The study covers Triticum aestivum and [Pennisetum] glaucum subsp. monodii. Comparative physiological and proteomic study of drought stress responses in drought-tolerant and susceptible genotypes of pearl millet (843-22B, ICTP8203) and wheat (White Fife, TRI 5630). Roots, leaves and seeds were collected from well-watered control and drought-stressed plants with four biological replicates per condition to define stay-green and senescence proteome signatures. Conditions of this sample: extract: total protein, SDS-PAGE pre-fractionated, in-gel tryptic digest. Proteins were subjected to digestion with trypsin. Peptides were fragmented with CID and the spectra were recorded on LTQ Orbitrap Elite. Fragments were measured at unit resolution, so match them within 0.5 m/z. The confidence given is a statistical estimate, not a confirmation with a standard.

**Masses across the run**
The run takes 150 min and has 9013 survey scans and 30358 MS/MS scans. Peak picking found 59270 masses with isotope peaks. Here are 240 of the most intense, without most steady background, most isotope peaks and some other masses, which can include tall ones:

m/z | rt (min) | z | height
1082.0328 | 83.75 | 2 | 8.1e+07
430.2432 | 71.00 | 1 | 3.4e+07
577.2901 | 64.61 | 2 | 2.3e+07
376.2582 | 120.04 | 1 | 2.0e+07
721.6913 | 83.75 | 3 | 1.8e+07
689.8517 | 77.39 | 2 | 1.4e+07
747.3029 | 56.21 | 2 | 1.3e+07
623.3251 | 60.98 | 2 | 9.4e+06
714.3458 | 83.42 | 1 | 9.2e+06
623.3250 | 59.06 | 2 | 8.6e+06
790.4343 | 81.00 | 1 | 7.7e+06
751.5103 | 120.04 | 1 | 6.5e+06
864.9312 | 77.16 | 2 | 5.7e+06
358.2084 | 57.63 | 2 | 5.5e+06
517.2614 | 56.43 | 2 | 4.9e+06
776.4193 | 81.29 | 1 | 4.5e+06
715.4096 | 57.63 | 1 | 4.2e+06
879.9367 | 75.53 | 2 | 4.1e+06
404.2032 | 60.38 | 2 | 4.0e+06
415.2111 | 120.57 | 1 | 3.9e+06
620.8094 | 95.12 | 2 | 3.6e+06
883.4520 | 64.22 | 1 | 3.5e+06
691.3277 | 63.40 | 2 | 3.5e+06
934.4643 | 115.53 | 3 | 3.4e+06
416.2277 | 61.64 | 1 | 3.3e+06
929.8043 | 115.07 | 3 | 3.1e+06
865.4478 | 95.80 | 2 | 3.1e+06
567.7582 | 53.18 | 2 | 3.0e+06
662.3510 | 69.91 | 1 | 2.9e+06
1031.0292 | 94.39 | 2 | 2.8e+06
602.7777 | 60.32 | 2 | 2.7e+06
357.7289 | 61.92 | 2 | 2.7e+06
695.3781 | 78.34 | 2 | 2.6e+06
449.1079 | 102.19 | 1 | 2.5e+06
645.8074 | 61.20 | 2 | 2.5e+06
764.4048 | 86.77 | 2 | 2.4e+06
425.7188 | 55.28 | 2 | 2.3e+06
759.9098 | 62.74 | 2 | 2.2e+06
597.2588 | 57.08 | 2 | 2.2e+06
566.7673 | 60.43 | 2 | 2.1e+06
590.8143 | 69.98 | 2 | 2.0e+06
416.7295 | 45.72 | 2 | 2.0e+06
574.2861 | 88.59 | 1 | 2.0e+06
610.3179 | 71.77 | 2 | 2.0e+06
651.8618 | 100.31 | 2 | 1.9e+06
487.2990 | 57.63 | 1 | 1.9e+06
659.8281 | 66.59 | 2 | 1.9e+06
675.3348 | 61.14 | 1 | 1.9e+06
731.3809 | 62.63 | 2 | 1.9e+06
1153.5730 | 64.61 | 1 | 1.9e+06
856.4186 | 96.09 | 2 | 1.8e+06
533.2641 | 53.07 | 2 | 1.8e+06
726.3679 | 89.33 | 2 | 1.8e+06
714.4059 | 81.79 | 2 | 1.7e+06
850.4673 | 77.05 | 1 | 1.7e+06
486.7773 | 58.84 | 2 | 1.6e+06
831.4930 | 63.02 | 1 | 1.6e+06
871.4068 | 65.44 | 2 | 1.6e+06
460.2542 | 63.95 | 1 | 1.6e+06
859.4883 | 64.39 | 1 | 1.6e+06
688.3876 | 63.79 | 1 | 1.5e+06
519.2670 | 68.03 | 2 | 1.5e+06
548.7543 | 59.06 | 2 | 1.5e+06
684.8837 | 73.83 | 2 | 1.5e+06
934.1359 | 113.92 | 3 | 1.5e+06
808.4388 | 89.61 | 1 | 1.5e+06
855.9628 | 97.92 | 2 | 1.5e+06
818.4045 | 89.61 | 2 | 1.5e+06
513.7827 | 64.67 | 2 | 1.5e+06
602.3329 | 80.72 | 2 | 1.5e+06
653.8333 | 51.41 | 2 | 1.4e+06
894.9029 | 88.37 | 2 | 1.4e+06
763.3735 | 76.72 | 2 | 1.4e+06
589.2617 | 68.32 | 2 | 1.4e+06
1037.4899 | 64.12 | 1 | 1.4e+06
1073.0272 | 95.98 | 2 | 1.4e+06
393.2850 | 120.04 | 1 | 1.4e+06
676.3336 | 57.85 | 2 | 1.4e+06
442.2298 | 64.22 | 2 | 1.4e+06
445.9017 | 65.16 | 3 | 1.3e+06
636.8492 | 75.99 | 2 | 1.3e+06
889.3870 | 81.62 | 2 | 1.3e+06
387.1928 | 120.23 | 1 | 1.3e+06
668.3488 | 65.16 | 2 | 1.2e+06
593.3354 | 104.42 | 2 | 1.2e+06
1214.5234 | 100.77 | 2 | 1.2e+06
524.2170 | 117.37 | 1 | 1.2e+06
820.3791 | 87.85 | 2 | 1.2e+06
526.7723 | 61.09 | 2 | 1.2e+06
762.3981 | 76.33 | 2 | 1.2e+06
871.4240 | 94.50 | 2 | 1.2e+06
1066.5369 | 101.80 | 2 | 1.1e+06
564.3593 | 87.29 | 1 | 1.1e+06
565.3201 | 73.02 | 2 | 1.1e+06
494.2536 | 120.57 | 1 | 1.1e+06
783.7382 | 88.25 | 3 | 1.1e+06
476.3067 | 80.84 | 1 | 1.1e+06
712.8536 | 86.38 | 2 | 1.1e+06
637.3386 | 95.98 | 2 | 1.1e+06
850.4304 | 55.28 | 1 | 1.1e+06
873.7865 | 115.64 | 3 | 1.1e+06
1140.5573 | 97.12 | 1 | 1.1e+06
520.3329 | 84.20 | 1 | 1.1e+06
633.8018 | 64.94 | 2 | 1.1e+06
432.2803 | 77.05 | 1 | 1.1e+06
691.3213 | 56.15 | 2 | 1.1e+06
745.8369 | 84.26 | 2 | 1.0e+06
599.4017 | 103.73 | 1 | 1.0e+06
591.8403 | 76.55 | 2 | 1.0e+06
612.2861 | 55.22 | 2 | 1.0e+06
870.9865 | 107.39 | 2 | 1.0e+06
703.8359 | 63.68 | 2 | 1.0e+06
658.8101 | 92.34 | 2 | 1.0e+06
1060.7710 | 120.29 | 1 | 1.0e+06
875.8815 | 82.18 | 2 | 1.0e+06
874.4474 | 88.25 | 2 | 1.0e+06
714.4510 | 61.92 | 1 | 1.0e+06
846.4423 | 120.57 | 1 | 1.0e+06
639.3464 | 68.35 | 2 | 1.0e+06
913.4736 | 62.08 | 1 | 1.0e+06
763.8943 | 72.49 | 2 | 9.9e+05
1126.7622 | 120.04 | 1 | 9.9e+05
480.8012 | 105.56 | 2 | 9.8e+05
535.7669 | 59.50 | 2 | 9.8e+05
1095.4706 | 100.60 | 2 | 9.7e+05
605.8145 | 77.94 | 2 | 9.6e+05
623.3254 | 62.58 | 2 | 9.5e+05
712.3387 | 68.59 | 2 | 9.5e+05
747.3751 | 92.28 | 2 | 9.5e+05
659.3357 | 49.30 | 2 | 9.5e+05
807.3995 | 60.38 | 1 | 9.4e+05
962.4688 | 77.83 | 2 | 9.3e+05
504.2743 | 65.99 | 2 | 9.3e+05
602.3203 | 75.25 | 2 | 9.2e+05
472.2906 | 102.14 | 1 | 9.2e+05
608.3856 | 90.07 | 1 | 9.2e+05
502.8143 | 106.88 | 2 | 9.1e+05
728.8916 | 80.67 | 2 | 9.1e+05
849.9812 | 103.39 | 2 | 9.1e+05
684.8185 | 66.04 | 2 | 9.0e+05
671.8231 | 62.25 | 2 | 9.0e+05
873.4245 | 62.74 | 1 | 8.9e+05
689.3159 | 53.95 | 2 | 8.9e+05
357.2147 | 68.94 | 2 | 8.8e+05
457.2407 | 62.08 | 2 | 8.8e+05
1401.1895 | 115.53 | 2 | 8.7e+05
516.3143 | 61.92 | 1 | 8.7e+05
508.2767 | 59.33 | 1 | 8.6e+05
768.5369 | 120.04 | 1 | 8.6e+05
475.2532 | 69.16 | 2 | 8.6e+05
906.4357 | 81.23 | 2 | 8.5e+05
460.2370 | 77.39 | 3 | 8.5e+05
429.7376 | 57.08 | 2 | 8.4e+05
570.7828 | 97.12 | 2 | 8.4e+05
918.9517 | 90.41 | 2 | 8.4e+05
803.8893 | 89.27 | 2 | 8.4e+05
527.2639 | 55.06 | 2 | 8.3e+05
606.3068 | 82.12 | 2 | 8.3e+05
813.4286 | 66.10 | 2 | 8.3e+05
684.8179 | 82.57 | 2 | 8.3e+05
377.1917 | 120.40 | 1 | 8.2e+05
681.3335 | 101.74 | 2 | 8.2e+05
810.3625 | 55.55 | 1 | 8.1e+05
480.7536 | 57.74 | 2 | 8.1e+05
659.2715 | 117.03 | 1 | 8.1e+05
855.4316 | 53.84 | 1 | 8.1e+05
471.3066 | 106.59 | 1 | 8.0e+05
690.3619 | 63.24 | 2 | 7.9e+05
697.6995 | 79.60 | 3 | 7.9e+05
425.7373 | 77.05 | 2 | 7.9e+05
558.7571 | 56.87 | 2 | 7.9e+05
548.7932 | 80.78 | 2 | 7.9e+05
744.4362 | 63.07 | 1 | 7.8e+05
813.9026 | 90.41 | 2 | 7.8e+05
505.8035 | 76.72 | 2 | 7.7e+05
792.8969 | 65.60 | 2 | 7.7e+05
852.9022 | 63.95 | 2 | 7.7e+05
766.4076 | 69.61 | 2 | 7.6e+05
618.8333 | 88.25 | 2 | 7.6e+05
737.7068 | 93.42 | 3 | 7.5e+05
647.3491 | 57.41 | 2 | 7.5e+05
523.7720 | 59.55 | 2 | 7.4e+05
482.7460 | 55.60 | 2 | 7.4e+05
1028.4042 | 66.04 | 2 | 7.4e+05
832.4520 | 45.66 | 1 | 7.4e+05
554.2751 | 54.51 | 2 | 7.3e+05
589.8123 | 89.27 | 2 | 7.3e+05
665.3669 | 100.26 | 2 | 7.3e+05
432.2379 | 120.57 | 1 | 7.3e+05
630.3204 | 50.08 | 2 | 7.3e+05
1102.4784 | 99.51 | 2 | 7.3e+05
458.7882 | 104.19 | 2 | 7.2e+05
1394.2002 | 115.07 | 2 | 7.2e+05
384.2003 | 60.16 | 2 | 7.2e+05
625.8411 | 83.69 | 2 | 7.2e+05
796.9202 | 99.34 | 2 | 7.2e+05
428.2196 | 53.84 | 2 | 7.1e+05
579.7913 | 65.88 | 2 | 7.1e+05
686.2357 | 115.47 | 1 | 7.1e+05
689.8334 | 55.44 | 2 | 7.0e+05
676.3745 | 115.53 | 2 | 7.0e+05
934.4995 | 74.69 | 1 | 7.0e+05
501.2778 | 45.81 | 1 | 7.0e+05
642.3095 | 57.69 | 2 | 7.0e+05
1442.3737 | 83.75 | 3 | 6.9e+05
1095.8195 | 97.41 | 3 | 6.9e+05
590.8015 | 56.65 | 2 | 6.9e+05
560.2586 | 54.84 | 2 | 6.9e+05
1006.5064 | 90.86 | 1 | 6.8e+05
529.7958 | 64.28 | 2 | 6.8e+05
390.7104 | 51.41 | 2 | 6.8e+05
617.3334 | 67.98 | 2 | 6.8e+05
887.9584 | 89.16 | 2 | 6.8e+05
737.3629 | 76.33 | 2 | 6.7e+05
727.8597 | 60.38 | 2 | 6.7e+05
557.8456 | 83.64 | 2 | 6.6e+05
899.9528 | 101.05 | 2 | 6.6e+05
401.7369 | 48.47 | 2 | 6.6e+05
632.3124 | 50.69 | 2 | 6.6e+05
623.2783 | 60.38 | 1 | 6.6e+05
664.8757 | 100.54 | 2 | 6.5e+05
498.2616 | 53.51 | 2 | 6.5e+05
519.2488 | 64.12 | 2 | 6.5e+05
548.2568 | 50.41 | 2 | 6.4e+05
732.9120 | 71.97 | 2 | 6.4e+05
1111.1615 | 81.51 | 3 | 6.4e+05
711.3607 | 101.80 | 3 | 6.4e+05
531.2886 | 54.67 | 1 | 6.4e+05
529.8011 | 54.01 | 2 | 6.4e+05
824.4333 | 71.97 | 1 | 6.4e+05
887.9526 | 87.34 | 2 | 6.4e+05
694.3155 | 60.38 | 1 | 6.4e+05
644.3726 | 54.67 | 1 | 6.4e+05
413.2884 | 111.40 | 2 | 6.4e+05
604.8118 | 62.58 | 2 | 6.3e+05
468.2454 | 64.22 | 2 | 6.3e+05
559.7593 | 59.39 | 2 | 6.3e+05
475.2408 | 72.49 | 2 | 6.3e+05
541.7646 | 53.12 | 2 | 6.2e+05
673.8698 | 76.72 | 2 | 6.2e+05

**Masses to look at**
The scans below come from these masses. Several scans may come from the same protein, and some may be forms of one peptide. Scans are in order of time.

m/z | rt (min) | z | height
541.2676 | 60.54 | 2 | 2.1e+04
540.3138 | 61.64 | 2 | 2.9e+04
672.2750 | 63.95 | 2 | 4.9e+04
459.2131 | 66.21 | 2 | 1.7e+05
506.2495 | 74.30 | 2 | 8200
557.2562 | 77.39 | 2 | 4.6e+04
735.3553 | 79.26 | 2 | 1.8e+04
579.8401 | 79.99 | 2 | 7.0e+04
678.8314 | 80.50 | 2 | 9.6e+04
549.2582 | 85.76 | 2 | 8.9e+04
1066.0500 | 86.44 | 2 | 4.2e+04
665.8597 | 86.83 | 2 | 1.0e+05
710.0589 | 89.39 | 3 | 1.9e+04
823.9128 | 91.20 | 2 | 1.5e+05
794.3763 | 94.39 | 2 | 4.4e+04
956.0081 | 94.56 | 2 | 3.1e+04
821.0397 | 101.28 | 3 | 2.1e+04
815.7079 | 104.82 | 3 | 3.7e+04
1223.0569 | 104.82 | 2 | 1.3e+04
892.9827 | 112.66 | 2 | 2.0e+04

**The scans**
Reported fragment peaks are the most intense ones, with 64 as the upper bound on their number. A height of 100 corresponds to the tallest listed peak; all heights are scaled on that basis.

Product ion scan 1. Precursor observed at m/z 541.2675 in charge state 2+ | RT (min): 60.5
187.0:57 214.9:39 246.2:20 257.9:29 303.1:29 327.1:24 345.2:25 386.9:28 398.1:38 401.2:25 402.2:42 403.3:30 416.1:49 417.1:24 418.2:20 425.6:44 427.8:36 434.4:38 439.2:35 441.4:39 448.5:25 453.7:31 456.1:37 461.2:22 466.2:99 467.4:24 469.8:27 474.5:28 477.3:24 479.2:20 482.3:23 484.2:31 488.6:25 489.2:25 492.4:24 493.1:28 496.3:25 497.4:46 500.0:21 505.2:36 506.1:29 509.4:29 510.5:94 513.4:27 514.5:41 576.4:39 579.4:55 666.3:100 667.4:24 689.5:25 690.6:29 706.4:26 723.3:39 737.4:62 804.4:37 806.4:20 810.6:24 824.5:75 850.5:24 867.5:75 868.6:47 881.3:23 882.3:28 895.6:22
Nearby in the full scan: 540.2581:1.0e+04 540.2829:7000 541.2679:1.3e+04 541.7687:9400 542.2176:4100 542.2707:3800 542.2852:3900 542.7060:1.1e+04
ID: DATGASGYLAR
Match confidence: fairly high
Annotated peaks: 246.2 y2 +AR; 579.4 y5 +GYL; 666.3 y6 +S; 737.4 y7 +A; 895.6 y9 +TG; 187.0 b2 +DA; 345.2 b4 +TG; 416.1 b5 +A; 723.3 b8 +SGY; 327.1 b4-H2O; 398.1 b5-H2O or y8++; 667.4 y6 13C

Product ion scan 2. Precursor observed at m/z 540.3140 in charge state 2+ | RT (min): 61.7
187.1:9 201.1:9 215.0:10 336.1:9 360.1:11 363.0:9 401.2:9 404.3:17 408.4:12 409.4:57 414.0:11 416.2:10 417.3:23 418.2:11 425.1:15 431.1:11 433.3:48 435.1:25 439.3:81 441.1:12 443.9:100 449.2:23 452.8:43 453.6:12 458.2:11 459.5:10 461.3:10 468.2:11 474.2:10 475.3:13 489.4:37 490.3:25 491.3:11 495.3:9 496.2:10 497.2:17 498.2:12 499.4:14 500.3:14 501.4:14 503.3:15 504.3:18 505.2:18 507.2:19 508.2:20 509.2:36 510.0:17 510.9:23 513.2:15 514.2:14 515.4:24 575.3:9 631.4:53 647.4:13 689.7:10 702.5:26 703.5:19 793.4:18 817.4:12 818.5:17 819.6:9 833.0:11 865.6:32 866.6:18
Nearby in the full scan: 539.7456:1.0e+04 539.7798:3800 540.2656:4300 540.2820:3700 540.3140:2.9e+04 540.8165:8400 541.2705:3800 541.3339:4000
ID: ITYAVVK[+43.0058]SR
Match confidence: fairly high
Protein: V-type proton ATPase catalytic subunit A (Q1W681, Triticum aestivum)
Annotated peaks: 433.3 y3 +K[+43.0058]SR; 631.4 y5 +VV; 702.5 y6 +A; 865.6 y7 +Y; 215.0 b2 +IT; 449.2 b4 +YA; 647.4 b6 +VV; 818.5 b7 +K[+43.0058]; 416.2 y3-NH3; 360.1 b3-H2O; 187.1 a2; 819.6 b7 13C; 866.6 y7 13C

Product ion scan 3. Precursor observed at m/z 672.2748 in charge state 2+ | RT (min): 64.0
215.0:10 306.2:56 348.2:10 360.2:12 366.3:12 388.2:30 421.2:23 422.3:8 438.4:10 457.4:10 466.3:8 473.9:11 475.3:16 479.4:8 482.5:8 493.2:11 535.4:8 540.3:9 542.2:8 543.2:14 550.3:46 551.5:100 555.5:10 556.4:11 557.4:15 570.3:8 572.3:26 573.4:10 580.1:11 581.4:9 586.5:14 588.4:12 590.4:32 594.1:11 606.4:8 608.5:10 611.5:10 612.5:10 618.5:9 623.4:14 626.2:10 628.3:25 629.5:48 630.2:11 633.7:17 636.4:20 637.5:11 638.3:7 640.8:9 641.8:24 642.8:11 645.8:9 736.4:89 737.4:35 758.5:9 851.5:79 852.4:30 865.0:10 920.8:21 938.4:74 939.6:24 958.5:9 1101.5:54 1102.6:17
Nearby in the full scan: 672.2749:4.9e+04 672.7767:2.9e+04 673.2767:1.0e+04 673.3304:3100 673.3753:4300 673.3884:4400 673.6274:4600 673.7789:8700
ID: EIYSDADEDMR
Match confidence: high
Protein: Protein SGT1 homolog (A0A3B6GRW0, Triticum aestivum)
Annotated peaks: 306.2 y2 +MR; 421.2 y3 +D; 550.3 y4 +E; 736.4 y6 +AD; 851.5 y7 +D; 938.4 y8 +S; 1101.5 y9 +Y; 551.5 y9++; 493.2 b4; 388.2 b3-H2O; 475.3 b4-H2O; 590.4 b5-H2O; 422.3 y3 13C; 737.4 y6 13C; 852.4 y7 13C; 939.6 y8 13C; 1102.6 y9 13C

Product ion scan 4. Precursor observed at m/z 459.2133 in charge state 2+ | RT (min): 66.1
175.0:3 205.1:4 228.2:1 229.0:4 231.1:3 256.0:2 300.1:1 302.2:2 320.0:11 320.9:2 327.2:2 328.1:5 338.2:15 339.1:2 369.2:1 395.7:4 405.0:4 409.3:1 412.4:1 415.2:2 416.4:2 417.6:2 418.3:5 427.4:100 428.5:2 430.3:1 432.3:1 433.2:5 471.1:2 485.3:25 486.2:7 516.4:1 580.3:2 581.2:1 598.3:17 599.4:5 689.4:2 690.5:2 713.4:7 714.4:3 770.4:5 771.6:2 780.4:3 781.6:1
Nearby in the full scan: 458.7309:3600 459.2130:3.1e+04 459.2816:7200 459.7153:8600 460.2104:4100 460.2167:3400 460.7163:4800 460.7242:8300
ID: M[+15.9949]GDLFYR
Match confidence: high
Protein: V-type proton ATPase catalytic subunit A (Q1W681, Triticum aestivum)
Annotated peaks: 175.0 y1 +R; 338.2 y2 +Y; 485.3 y3 +F; 598.3 y4 +L; 713.4 y5 +D; 770.4 y6 +G; 205.1 b2 +M[+15.9949]G; 320.0 b3 +D; 433.2 b4 +L; 486.2 y3 13C; 599.4 y4 13C; 714.4 y5 13C; 771.6 y6 13C

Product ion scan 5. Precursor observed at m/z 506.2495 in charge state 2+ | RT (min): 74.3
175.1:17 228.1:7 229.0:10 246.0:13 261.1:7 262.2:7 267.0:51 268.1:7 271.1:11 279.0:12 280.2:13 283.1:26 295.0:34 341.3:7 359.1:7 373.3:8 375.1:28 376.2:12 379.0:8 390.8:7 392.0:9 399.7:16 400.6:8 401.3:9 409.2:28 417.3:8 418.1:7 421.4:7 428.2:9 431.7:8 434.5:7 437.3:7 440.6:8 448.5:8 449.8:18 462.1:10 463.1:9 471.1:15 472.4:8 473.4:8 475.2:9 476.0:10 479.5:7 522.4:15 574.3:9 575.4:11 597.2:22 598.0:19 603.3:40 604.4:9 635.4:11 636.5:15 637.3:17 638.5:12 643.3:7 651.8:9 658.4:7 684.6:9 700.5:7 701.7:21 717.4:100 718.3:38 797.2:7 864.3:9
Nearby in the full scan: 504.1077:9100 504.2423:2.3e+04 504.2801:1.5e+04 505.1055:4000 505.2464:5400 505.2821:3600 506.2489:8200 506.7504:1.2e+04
ID: FFNIDEAR
Match confidence: high
Protein: Transcription elongation factor SPT5 (CFC21_108099, A0A9R1MHI2, Triticum aestivum)
Annotated peaks: 175.1 y1 +R; 246.0 y2 +A; 375.1 y3 +E; 603.3 y5 +ID; 717.4 y6 +N; 359.1 y6++; 864.3 y7 +F; 295.0 b2 +FF; 409.2 b3 +N; 522.4 b4 +I; 637.3 b5 +D; 228.1 y2-H2O; 267.0 a2; 604.4 y5 13C; 718.3 y6 13C

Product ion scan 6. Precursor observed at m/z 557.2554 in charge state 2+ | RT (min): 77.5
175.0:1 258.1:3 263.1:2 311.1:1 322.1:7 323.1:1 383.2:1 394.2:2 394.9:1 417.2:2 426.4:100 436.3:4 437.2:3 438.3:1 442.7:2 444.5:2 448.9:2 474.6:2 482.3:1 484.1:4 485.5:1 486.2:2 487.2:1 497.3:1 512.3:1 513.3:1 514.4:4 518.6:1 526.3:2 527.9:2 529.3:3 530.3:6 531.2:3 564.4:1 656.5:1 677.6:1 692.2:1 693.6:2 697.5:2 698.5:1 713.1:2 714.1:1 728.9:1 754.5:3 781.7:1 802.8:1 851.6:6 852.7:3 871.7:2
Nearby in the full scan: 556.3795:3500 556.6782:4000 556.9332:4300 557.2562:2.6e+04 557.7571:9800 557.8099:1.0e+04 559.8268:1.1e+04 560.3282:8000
ID: FDPGFIDM[+15.9949]R
Match confidence: high
Protein: V-type proton ATPase catalytic subunit A (Q1W681, Triticum aestivum)
Annotated peaks: 322.1 y2 +M[+15.9949]R; 697.5 y5 +FID; 754.5 y6 +G; 851.6 y7 +P; 426.4 y7++; 698.5 y5 13C; 852.7 y7 13C

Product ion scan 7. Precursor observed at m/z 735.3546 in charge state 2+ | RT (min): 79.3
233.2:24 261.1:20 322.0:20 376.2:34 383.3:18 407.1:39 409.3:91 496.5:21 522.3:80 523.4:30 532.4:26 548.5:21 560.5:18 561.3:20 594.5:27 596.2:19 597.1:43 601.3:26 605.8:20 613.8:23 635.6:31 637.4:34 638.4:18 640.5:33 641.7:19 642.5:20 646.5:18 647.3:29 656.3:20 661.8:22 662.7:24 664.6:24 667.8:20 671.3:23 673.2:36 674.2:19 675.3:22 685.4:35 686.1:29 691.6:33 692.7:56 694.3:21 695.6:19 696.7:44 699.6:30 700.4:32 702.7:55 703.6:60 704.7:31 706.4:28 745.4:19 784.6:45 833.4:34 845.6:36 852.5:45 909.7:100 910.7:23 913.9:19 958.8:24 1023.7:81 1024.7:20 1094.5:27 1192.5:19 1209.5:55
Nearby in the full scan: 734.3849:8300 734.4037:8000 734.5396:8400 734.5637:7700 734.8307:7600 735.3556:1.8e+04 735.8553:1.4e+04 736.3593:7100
ID: FLDANGQSDISFR
Match confidence: high
Protein: MACPF domain-containing protein (CFC21_038424, A0A9R1FCU5, Triticum aestivum)
Annotated peaks: 322.0 y2 +FR; 409.3 y3 +S; 522.3 y4 +I; 637.4 y5 +D; 852.5 y7 +QS; 909.7 y8 +G; 1023.7 y9 +N; 1094.5 y10 +A; 1209.5 y11 +D; 661.8 y12++ +L; 261.1 b2 +FL; 376.2 b3 +D; 561.3 b5 +AN; 833.4 b8 +GQS; 706.4 y6-H2O; 1192.5 y11-NH3; 601.3 b6-NH3; 233.2 a2; 523.4 y4 13C; 638.4 y5 13C; 910.7 y8 13C; 1024.7 y9 13C

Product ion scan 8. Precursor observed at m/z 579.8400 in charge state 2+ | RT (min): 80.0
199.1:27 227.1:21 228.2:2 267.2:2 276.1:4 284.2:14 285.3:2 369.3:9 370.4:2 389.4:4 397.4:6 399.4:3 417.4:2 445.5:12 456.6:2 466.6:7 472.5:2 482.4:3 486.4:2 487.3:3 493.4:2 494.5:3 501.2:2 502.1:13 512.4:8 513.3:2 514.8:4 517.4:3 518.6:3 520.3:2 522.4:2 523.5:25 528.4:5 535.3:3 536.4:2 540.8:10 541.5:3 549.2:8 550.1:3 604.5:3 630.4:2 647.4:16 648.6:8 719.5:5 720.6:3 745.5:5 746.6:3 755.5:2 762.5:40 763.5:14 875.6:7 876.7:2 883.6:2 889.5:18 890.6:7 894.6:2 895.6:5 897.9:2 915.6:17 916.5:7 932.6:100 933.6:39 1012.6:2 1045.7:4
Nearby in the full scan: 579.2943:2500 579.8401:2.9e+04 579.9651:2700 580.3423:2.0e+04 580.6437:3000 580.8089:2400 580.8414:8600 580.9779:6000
ID: LLGLDSK[+43.0058]LEK
Match confidence: medium
Protein: Glutamate dehydrogenase (LOC123113648, A0A3B6LUP3, Triticum aestivum), if the peptide is right
Annotated peaks: 276.1 y2 +EK; 389.4 y3 +L; 647.4 y5 +SK[+43.0058]; 762.5 y6 +D; 875.6 y7 +L; 932.6 y8 +G; 1045.7 y9 +L; 523.5 y9++; 227.1 b2 +LL; 284.2 b3 +G; 397.4 b4 +L; 512.4 b5 +D; 883.6 b8 +SK[+43.0058]L; 1012.6 b9 +E; 630.4 y5-NH3; 745.5 y6-NH3; 915.6 y8-NH3; 369.3 a4; 513.3 b5 13C; 648.6 y5 13C; 746.6 y6-NH3 13C; 763.5 y6 13C; 876.7 y7 13C; 916.5 y8-NH3 13C; 933.6 y8 13C

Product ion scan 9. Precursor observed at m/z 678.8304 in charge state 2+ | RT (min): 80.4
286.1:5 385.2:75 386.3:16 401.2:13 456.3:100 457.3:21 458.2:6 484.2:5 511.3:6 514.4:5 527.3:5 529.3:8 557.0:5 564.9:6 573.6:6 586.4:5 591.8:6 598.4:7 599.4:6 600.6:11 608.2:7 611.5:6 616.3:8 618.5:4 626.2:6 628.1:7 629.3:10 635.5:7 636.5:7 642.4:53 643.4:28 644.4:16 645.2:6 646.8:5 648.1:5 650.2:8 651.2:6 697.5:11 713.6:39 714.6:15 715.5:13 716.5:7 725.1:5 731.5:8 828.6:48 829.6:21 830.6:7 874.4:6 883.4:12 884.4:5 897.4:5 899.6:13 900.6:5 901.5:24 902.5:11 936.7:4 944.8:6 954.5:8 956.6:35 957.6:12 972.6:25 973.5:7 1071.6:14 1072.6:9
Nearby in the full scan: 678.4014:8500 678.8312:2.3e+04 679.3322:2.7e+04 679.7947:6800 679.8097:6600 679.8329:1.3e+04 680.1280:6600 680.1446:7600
ID: VGEDGADAWAPLR
Match confidence: high
Protein: Alpha/beta hydrolase fold-3 domain-containing protein (LOC123146094, A0A3B5Y1W8, Triticum aestivum)
Annotated peaks: 385.2 y3 +PLR; 456.3 y4 +A; 642.4 y5 +W; 713.6 y6 +A; 828.6 y7 +D; 899.6 y8 +A; 956.6 y9 +G; 1071.6 y10 +D; 286.1 b3 +VGE; 401.2 b4 +D; 458.2 b5 +G; 529.3 b6 +A; 901.5 b9 +DAW; 972.6 b10 +A; 511.3 b6-H2O; 883.4 b9-H2O; 954.5 b10-H2O; 386.3 y3 13C; 457.3 y4 13C; 643.4 y5 13C; 714.6 y6 13C; 829.6 y7 13C; 884.4 b9-H2O 13C; 900.6 y8 13C; 902.5 b9 13C; 957.6 y9 13C; 973.5 b10 13C; 1072.6 y10 13C

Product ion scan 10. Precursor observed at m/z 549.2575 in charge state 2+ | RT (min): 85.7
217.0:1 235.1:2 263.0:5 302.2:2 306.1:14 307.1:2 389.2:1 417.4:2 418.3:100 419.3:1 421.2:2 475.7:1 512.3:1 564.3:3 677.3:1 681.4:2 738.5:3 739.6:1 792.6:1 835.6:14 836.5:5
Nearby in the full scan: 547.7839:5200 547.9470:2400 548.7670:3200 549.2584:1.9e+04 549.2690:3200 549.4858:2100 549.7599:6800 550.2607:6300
Relative to scan 6, this peptide measures about 16.00 Da lighter. Moved by the same mass, divided by the ion's charge: that scan's y2 to 306.1, y5 to 681.4, y6 to 738.5, y7 to 835.6, y7++ to 418.3.
ID: FDPGFIDMR
Match confidence: high
Protein: V-type proton ATPase catalytic subunit A (Q1W681, Triticum aestivum)
Annotated peaks: 306.1 y2 +MR; 681.4 y5 +FID; 738.5 y6 +G; 835.6 y7 +P; 418.3 y7++; 263.0 b2 +FD; 564.3 b5 +PGF; 235.1 a2; 739.6 y6 13C; 836.5 y7 13C

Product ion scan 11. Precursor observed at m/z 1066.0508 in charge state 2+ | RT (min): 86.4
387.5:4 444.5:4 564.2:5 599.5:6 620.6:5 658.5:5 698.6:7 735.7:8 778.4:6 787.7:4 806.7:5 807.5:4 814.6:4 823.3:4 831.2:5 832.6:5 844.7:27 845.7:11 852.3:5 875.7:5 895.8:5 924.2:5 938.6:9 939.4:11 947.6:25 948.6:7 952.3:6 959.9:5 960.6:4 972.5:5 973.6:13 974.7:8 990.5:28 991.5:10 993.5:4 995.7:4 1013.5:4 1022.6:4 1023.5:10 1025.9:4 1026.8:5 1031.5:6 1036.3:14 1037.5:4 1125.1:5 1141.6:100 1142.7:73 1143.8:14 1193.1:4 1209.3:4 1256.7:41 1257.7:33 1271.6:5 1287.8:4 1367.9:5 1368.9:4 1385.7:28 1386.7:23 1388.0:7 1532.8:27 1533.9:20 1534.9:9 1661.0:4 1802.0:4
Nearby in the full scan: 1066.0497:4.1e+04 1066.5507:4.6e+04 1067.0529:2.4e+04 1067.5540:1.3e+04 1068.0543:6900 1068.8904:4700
ID: LVSQK[+43.0058]FEDPAEGEDVLIAK
Match confidence: medium
Other possibilities: [+43.0058]-LVSQKFEDPAEGEDVLIAK - very low
The site of the modification is ambiguous.
Protein: V-type proton ATPase catalytic subunit A (Q1W681, Triticum aestivum)
Annotated peaks (first sequence): 658.5 y6; 973.6 y9 +EGE; 1141.6 y11 +PA; 1256.7 y12 +D; 1385.7 y13 +E; 1532.8 y14 +F; 599.5 b5; 990.5 b8 +FED; 1287.8 b11 +PAE; 972.5 b8-H2O; 844.7 y8 or b15++; 974.7 y9 13C; 991.5 b8 13C; 1142.7 y11 13C; 1257.7 y12 13C; 1386.7 y13 13C; 1533.9 y14 13C

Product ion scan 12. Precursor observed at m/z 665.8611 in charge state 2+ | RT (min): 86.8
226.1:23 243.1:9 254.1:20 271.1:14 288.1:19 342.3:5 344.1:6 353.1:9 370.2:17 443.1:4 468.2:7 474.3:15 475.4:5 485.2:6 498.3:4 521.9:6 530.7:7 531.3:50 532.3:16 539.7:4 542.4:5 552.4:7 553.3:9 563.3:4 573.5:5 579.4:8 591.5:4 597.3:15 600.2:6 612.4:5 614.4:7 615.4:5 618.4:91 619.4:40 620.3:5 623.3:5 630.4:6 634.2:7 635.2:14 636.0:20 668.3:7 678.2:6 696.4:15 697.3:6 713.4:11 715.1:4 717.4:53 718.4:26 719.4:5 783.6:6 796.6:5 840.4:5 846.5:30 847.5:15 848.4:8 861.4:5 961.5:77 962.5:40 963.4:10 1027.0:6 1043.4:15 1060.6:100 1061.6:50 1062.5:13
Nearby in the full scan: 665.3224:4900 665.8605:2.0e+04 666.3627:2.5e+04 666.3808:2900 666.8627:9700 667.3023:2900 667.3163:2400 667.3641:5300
ID: K[+43.0058]VVDEVSGWLR
Match confidence: fairly high
Protein: Alpha/beta hydrolase fold-3 domain-containing protein (LOC123146094, A0A3B5Y1W8, Triticum aestivum)
Annotated peaks: 288.1 y2 +LR; 474.3 y3 +W; 531.3 y4 +G; 618.4 y5 +S; 717.4 y6 +V; 846.5 y7 +E; 961.5 y8 +D; 1060.6 y9 +V; 271.1 b2 +K[+43.0058]V; 370.2 b3 +V; 485.2 b4 +D; 614.4 b5 +E; 713.4 b6 +V; 254.1 b2-NH3; 353.1 b3-NH3; 468.2 b4-NH3; 597.3 b5-NH3; 696.4 b6-NH3; 840.4 b8-NH3; 243.1 a2; 342.3 a3; 475.4 y3 13C; 532.3 y4 13C; 619.4 y5 13C; 697.3 b6-NH3 13C; 718.4 y6 13C; 847.5 y7 13C; 962.5 y8 13C; 1061.6 y9 13C

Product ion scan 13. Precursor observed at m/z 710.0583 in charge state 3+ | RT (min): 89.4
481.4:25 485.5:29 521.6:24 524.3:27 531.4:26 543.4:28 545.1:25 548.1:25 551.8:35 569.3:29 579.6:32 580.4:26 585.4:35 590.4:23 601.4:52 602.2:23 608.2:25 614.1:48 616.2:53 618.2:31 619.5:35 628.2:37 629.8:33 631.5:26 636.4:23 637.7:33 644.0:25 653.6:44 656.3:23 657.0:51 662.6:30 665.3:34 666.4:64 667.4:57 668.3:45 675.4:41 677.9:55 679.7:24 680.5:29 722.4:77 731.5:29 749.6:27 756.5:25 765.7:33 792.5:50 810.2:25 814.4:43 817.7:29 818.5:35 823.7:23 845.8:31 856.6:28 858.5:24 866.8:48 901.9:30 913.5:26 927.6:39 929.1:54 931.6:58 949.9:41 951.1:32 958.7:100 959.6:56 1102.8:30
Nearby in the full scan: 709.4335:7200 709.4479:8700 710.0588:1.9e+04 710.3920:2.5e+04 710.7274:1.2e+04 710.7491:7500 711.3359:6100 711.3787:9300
ID: VIAISDVTGAVK[+43.0058]NSNGIDIAK
Match confidence: fairly high
Protein: Glutamate dehydrogenase (LOC123113648, A0A3B6LUP3, Triticum aestivum)
Annotated peaks: 616.2 y6; 817.7 y8 +SN; 931.6 y9 +N; 1102.8 y10 +K[+43.0058]; 551.8 y10++; 601.4 y11++ +V; 665.3 y13++ +GA; 765.7 y15++ +VT; 866.8 y17++ +SD; 958.7 y19++ +AI; 856.6 b9; 927.6 b10 +A; 913.5 y9-H2O; 680.5 b7-H2O; 590.4 b12-H2O++; 656.3 b13++ or y13-H2O++

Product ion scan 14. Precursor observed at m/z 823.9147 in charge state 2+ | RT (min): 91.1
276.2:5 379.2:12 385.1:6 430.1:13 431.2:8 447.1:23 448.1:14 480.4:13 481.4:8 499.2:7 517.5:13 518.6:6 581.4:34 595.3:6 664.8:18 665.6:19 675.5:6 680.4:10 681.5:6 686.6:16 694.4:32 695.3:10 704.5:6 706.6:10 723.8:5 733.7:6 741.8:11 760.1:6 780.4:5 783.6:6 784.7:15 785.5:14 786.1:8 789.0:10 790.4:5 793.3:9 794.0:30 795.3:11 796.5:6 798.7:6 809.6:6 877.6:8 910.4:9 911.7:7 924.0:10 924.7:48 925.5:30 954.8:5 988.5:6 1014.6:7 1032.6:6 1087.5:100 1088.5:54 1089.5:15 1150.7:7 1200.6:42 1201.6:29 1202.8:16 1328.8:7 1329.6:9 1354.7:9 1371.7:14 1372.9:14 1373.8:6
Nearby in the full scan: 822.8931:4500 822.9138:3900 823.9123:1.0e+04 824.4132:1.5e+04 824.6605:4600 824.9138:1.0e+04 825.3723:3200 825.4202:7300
ID: FQK[+43.0058]LYDDLTTGFR
Match confidence: fairly high
Protein: V-type proton ATPase catalytic subunit A (Q1W681, Triticum aestivum)
Annotated peaks: 379.2 y3 +GFR; 480.4 y4 +T; 581.4 y5 +T; 694.4 y6 +L; 924.7 y8 +DD; 1087.5 y9 +Y; 1200.6 y10 +L; 1371.7 y11 +K[+43.0058]; 686.6 y11++; 276.2 b2 +FQ; 447.1 b3 +K[+43.0058]; 1354.7 y11-NH3; 430.1 b3-NH3; 1150.7 b9-NH3; 695.3 y6 13C; 1088.5 y9 13C; 1201.6 y10 13C; 1372.9 y11 13C

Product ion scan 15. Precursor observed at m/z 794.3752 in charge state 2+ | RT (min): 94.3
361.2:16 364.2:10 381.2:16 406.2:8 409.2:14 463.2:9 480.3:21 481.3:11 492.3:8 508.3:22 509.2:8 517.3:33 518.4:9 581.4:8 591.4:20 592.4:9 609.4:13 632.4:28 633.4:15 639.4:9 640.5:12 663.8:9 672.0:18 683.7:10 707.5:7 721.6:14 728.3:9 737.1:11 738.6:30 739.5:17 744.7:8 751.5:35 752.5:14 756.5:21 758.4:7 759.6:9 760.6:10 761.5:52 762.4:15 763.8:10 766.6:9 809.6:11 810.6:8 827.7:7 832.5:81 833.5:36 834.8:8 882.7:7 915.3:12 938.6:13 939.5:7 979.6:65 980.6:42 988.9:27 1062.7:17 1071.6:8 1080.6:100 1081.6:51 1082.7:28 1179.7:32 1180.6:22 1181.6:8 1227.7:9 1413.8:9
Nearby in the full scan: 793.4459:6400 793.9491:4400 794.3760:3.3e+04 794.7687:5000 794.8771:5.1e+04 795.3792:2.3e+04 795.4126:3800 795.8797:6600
ID: GFGFVTFAEDGVADR
Match confidence: high
Protein: RRM domain-containing protein (LOC123130390, A0A3B5YY89, Triticum aestivum)
Annotated peaks: 361.2 y3 +ADR; 517.3 y5 +GV; 632.4 y6 +D; 761.5 y7 +E; 832.5 y8 +A; 979.6 y9 +F; 1080.6 y10 +T; 1179.7 y11 +V; 409.2 b4; 508.3 b5 +V; 609.4 b6 +T; 756.5 b7 +F; 1071.6 b10 +AED; 1227.7 b12 +GV; 1413.8 b14 +AD; 591.4 b6-H2O; 938.6 b9-H2O; 480.3 a5; 581.4 a6; 381.2 y7++ or a4; 509.2 b5 13C; 518.4 y5 13C; 592.4 b6-H2O 13C; 633.4 y6 13C; 762.4 y7 13C; 833.5 y8 13C; 939.5 b9-H2O 13C; 980.6 y9 13C; 1081.6 y10 13C; 1180.6 y11 13C

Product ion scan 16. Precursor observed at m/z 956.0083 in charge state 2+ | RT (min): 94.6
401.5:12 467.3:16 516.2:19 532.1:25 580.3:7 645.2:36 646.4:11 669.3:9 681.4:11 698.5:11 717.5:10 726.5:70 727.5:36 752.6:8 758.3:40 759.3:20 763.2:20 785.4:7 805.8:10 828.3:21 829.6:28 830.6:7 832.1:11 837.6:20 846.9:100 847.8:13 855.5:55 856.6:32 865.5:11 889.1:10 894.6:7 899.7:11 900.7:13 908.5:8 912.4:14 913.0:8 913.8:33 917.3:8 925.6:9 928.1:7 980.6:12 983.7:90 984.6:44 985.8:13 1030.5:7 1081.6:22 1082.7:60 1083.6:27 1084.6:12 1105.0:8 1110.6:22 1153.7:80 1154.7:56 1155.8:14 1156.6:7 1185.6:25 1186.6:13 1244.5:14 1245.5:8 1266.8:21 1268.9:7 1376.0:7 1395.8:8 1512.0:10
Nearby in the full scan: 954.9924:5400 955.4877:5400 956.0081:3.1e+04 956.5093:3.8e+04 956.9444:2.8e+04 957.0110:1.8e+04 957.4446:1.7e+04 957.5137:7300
ID: [+42.0106]-ASADEEIAVKEPLDLIR
Match confidence: high
Protein: Sm domain-containing protein (LOC123079875, W5CAC6, Triticum aestivum)
Annotated peaks: 726.5 y6; 855.5 y7 +E; 983.7 y8 +K; 1082.7 y9 +V; 1153.7 y10 +A; 1266.8 y11 +I; 763.2 y13++ +EE; 899.7 y16++ +SAD; 516.2 b5; 645.2 b6 +E; 758.3 b7 +I; 1185.6 b11; 698.5 y12++ or b13++; 646.4 b6 13C; 727.5 y6 13C; 759.3 b7 13C; 856.6 y7 13C; 984.6 y8 13C; 1083.6 y9 13C; 1154.7 y10 13C; 1186.6 b11 13C

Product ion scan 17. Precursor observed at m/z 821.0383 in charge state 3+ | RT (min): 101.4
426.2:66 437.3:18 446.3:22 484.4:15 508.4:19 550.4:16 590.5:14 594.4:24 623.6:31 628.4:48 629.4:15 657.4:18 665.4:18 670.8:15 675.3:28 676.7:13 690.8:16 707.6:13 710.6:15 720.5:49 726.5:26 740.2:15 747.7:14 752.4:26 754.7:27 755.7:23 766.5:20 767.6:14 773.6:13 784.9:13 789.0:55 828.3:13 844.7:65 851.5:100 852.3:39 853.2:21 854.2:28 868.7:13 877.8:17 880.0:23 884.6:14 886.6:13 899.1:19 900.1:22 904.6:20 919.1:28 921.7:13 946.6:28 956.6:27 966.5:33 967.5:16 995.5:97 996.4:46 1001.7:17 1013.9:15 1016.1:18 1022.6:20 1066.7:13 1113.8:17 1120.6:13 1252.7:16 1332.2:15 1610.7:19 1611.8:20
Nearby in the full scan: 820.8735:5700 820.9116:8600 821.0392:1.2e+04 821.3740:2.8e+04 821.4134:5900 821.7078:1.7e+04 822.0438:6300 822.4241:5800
ID: YSTALEGYYEK[+43.0058]FDPGFIDM[+15.9949]R
Match confidence: very low
Protein: V-type proton ATPase catalytic subunit A (Q1W681, Triticum aestivum), if the peptide is right
Annotated peaks: 437.3 y3 +DM[+15.9949]R; 550.4 y4 +I; 851.5 y7 +PGF; 426.2 y7++; 966.5 y8 +D; 1113.8 y9 +F; 707.6 y11++ +EK[+43.0058]; 789.0 y12++ +Y; 899.1 y14++ +GY; 665.4 b6; 1610.7 b13; 956.6 b16++ +PGF; 508.4 a5; 852.3 y7 13C; 967.5 y8 13C; 1611.8 b13 13C

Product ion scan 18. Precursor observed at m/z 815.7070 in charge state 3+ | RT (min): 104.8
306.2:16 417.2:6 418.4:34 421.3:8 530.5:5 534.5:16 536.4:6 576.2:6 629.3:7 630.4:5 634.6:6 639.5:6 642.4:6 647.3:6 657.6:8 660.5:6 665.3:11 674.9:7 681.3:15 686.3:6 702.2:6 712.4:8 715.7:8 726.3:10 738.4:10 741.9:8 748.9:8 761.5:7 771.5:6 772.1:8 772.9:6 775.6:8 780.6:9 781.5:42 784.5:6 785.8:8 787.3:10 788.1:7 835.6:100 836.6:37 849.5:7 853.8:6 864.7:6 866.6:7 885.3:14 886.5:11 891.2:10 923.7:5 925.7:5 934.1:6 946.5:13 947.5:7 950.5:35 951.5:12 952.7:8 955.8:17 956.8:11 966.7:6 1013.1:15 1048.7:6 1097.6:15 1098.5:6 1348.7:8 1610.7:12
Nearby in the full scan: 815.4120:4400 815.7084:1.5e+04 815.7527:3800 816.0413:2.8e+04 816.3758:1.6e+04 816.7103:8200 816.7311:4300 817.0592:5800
Against scan 10, the neutral mass is about 1347.60 Da heavier. Recurring here: that scan's y2, y5, y6, y7 and y7++. Moved by the same mass: that scan's b2 to 1610.7 (b13 here).
ID: YSTALEGYYEK[+43.0058]FDPGFIDMR
Match confidence: fairly high
Protein: V-type proton ATPase catalytic subunit A (Q1W681, Triticum aestivum)
Annotated peaks: 306.2 y2 +MR; 421.3 y3 +D; 534.5 y4 +I; 681.3 y5 +F; 738.4 y6 +G; 835.6 y7 +P; 418.4 y7++; 950.5 y8 +D; 1097.6 y9 +F; 891.2 y14++; 955.8 y15++ +E; 536.4 b5; 665.3 b6 +E; 885.3 b8 +GY; 1048.7 b9 +Y; 1348.7 b11 +EK[+43.0058]; 674.9 b11++; 1610.7 b13 +FD; 1013.1 b17++; 772.1 y12-H2O++; 946.5 y15-H2O++; 647.3 b6-H2O; 836.6 y7 13C; 951.5 y8 13C; 1098.5 y9 13C

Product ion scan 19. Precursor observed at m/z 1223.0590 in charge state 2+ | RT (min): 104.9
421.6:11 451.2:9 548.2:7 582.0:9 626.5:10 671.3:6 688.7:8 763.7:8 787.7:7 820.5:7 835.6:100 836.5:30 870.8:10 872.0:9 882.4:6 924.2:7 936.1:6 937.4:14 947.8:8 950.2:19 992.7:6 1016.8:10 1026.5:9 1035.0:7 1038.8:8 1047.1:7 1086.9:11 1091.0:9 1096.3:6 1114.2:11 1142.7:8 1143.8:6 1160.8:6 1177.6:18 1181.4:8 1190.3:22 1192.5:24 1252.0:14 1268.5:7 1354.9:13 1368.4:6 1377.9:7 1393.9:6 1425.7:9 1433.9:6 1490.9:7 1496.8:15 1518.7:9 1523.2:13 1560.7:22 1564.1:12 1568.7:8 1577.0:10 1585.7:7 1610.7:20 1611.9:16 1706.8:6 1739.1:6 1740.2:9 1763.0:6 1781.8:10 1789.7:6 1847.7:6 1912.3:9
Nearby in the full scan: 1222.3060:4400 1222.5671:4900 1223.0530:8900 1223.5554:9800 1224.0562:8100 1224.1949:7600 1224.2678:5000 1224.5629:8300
ID: no reliable match

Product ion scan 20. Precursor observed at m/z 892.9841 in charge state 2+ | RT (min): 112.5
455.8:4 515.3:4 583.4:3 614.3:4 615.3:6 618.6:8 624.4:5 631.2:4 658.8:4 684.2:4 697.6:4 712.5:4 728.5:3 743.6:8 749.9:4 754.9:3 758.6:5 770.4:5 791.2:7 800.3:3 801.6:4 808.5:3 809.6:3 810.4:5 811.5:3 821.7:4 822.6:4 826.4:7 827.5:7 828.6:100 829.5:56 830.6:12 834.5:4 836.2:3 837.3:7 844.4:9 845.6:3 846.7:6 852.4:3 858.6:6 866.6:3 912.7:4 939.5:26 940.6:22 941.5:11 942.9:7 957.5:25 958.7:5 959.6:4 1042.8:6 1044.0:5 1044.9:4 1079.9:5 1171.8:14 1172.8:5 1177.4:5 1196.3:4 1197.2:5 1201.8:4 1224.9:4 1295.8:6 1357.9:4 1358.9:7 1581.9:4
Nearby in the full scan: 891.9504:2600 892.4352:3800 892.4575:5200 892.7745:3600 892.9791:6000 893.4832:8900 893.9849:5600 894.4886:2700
ID: DIQAWETIPLGPFLGK
Match confidence: high
Protein: Fumarylacetoacetase (LOC123132585, A0A3B6NP66, Triticum aestivum)
Annotated peaks: 828.6 y8; 1042.8 y10 +TI; 1171.8 y11 +E; 1357.9 y12 +W; 614.3 b5; 743.6 b6 +E; 844.4 b7 +T; 957.5 b8 +I; 1224.9 b11 +PLG; 1581.9 b14 +PFL; 826.4 b7-H2O; 827.5 b7-NH3; 939.5 b8-H2O; 829.5 y8 13C; 845.6 b7 13C; 1172.8 y11 13C

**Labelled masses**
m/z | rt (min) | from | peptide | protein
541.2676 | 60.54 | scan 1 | DATGASGYLAR | -
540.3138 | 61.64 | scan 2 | ITYAVVK[+43.0058]SR | V-type proton ATPase catalytic subunit A (Q1W681)
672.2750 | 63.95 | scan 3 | EIYSDADEDMR | Protein SGT1 homolog (A0A3B6GRW0)
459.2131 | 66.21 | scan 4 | M[+15.9949]GDLFYR | V-type proton ATPase catalytic subunit A (Q1W681)
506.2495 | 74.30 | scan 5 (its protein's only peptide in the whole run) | FFNIDEAR | Transcription elongation factor SPT5 (A0A9R1MHI2) (rests on one peptide)
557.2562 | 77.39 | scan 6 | FDPGFIDM[+15.9949]R | V-type proton ATPase catalytic subunit A (Q1W681)
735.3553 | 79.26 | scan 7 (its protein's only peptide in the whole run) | FLDANGQSDISFR | MACPF domain-containing protein (A0A9R1FCU5) (rests on one peptide)
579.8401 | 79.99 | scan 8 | LLGLDSK[+43.0058]LEK (uncertain) | Glutamate dehydrogenase (A0A3B6LUP3), if the peptide is right
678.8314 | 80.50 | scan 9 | VGEDGADAWAPLR | Alpha/beta hydrolase fold-3 domain-containing protein (A0A3B5Y1W8)
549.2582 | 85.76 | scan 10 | FDPGFIDMR | V-type proton ATPase catalytic subunit A (Q1W681)
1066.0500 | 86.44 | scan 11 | LVSQK[+43.0058]FEDPAEGEDVLIAK (site uncertain) | V-type proton ATPase catalytic subunit A (Q1W681)
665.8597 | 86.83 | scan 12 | K[+43.0058]VVDEVSGWLR | Alpha/beta hydrolase fold-3 domain-containing protein (A0A3B5Y1W8)
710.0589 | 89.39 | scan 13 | VIAISDVTGAVK[+43.0058]NSNGIDIAK | Glutamate dehydrogenase (A0A3B6LUP3)
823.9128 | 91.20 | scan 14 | FQK[+43.0058]LYDDLTTGFR | V-type proton ATPase catalytic subunit A (Q1W681)
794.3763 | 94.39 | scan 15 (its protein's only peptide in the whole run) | GFGFVTFAEDGVADR | RRM domain-containing protein (A0A3B5YY89) (rests on one peptide)
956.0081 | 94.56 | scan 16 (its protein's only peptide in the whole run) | [+42.0106]-ASADEEIAVKEPLDLIR | Sm domain-containing protein (W5CAC6) (rests on one peptide)
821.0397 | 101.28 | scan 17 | YSTALEGYYEK[+43.0058]FDPGFIDM[+15.9949]R (only a guess) | V-type proton ATPase catalytic subunit A (Q1W681), if the peptide is right
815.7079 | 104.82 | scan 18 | YSTALEGYYEK[+43.0058]FDPGFIDMR | V-type proton ATPase catalytic subunit A (Q1W681)
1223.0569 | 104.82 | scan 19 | no label | -
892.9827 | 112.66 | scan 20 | DIQAWETIPLGPFLGK | Fumarylacetoacetase (A0A3B6NP66)

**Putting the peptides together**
- Scans 2, 4, 6, 10, 11, 14 and 18: 6 peptides of V-type proton ATPase catalytic subunit A (Q1W681, Triticum aestivum). These scans cover residues 458-477 and 567-614 of its 621 residues. Scan 17 may belong here too.
- Scans 9 and 12: 2 peptides of Alpha/beta hydrolase fold-3 domain-containing protein (LOC123146094, A0A3B5Y1W8, Triticum aestivum). These scans cover residues 19-29 and 199-211 of its 354 residues.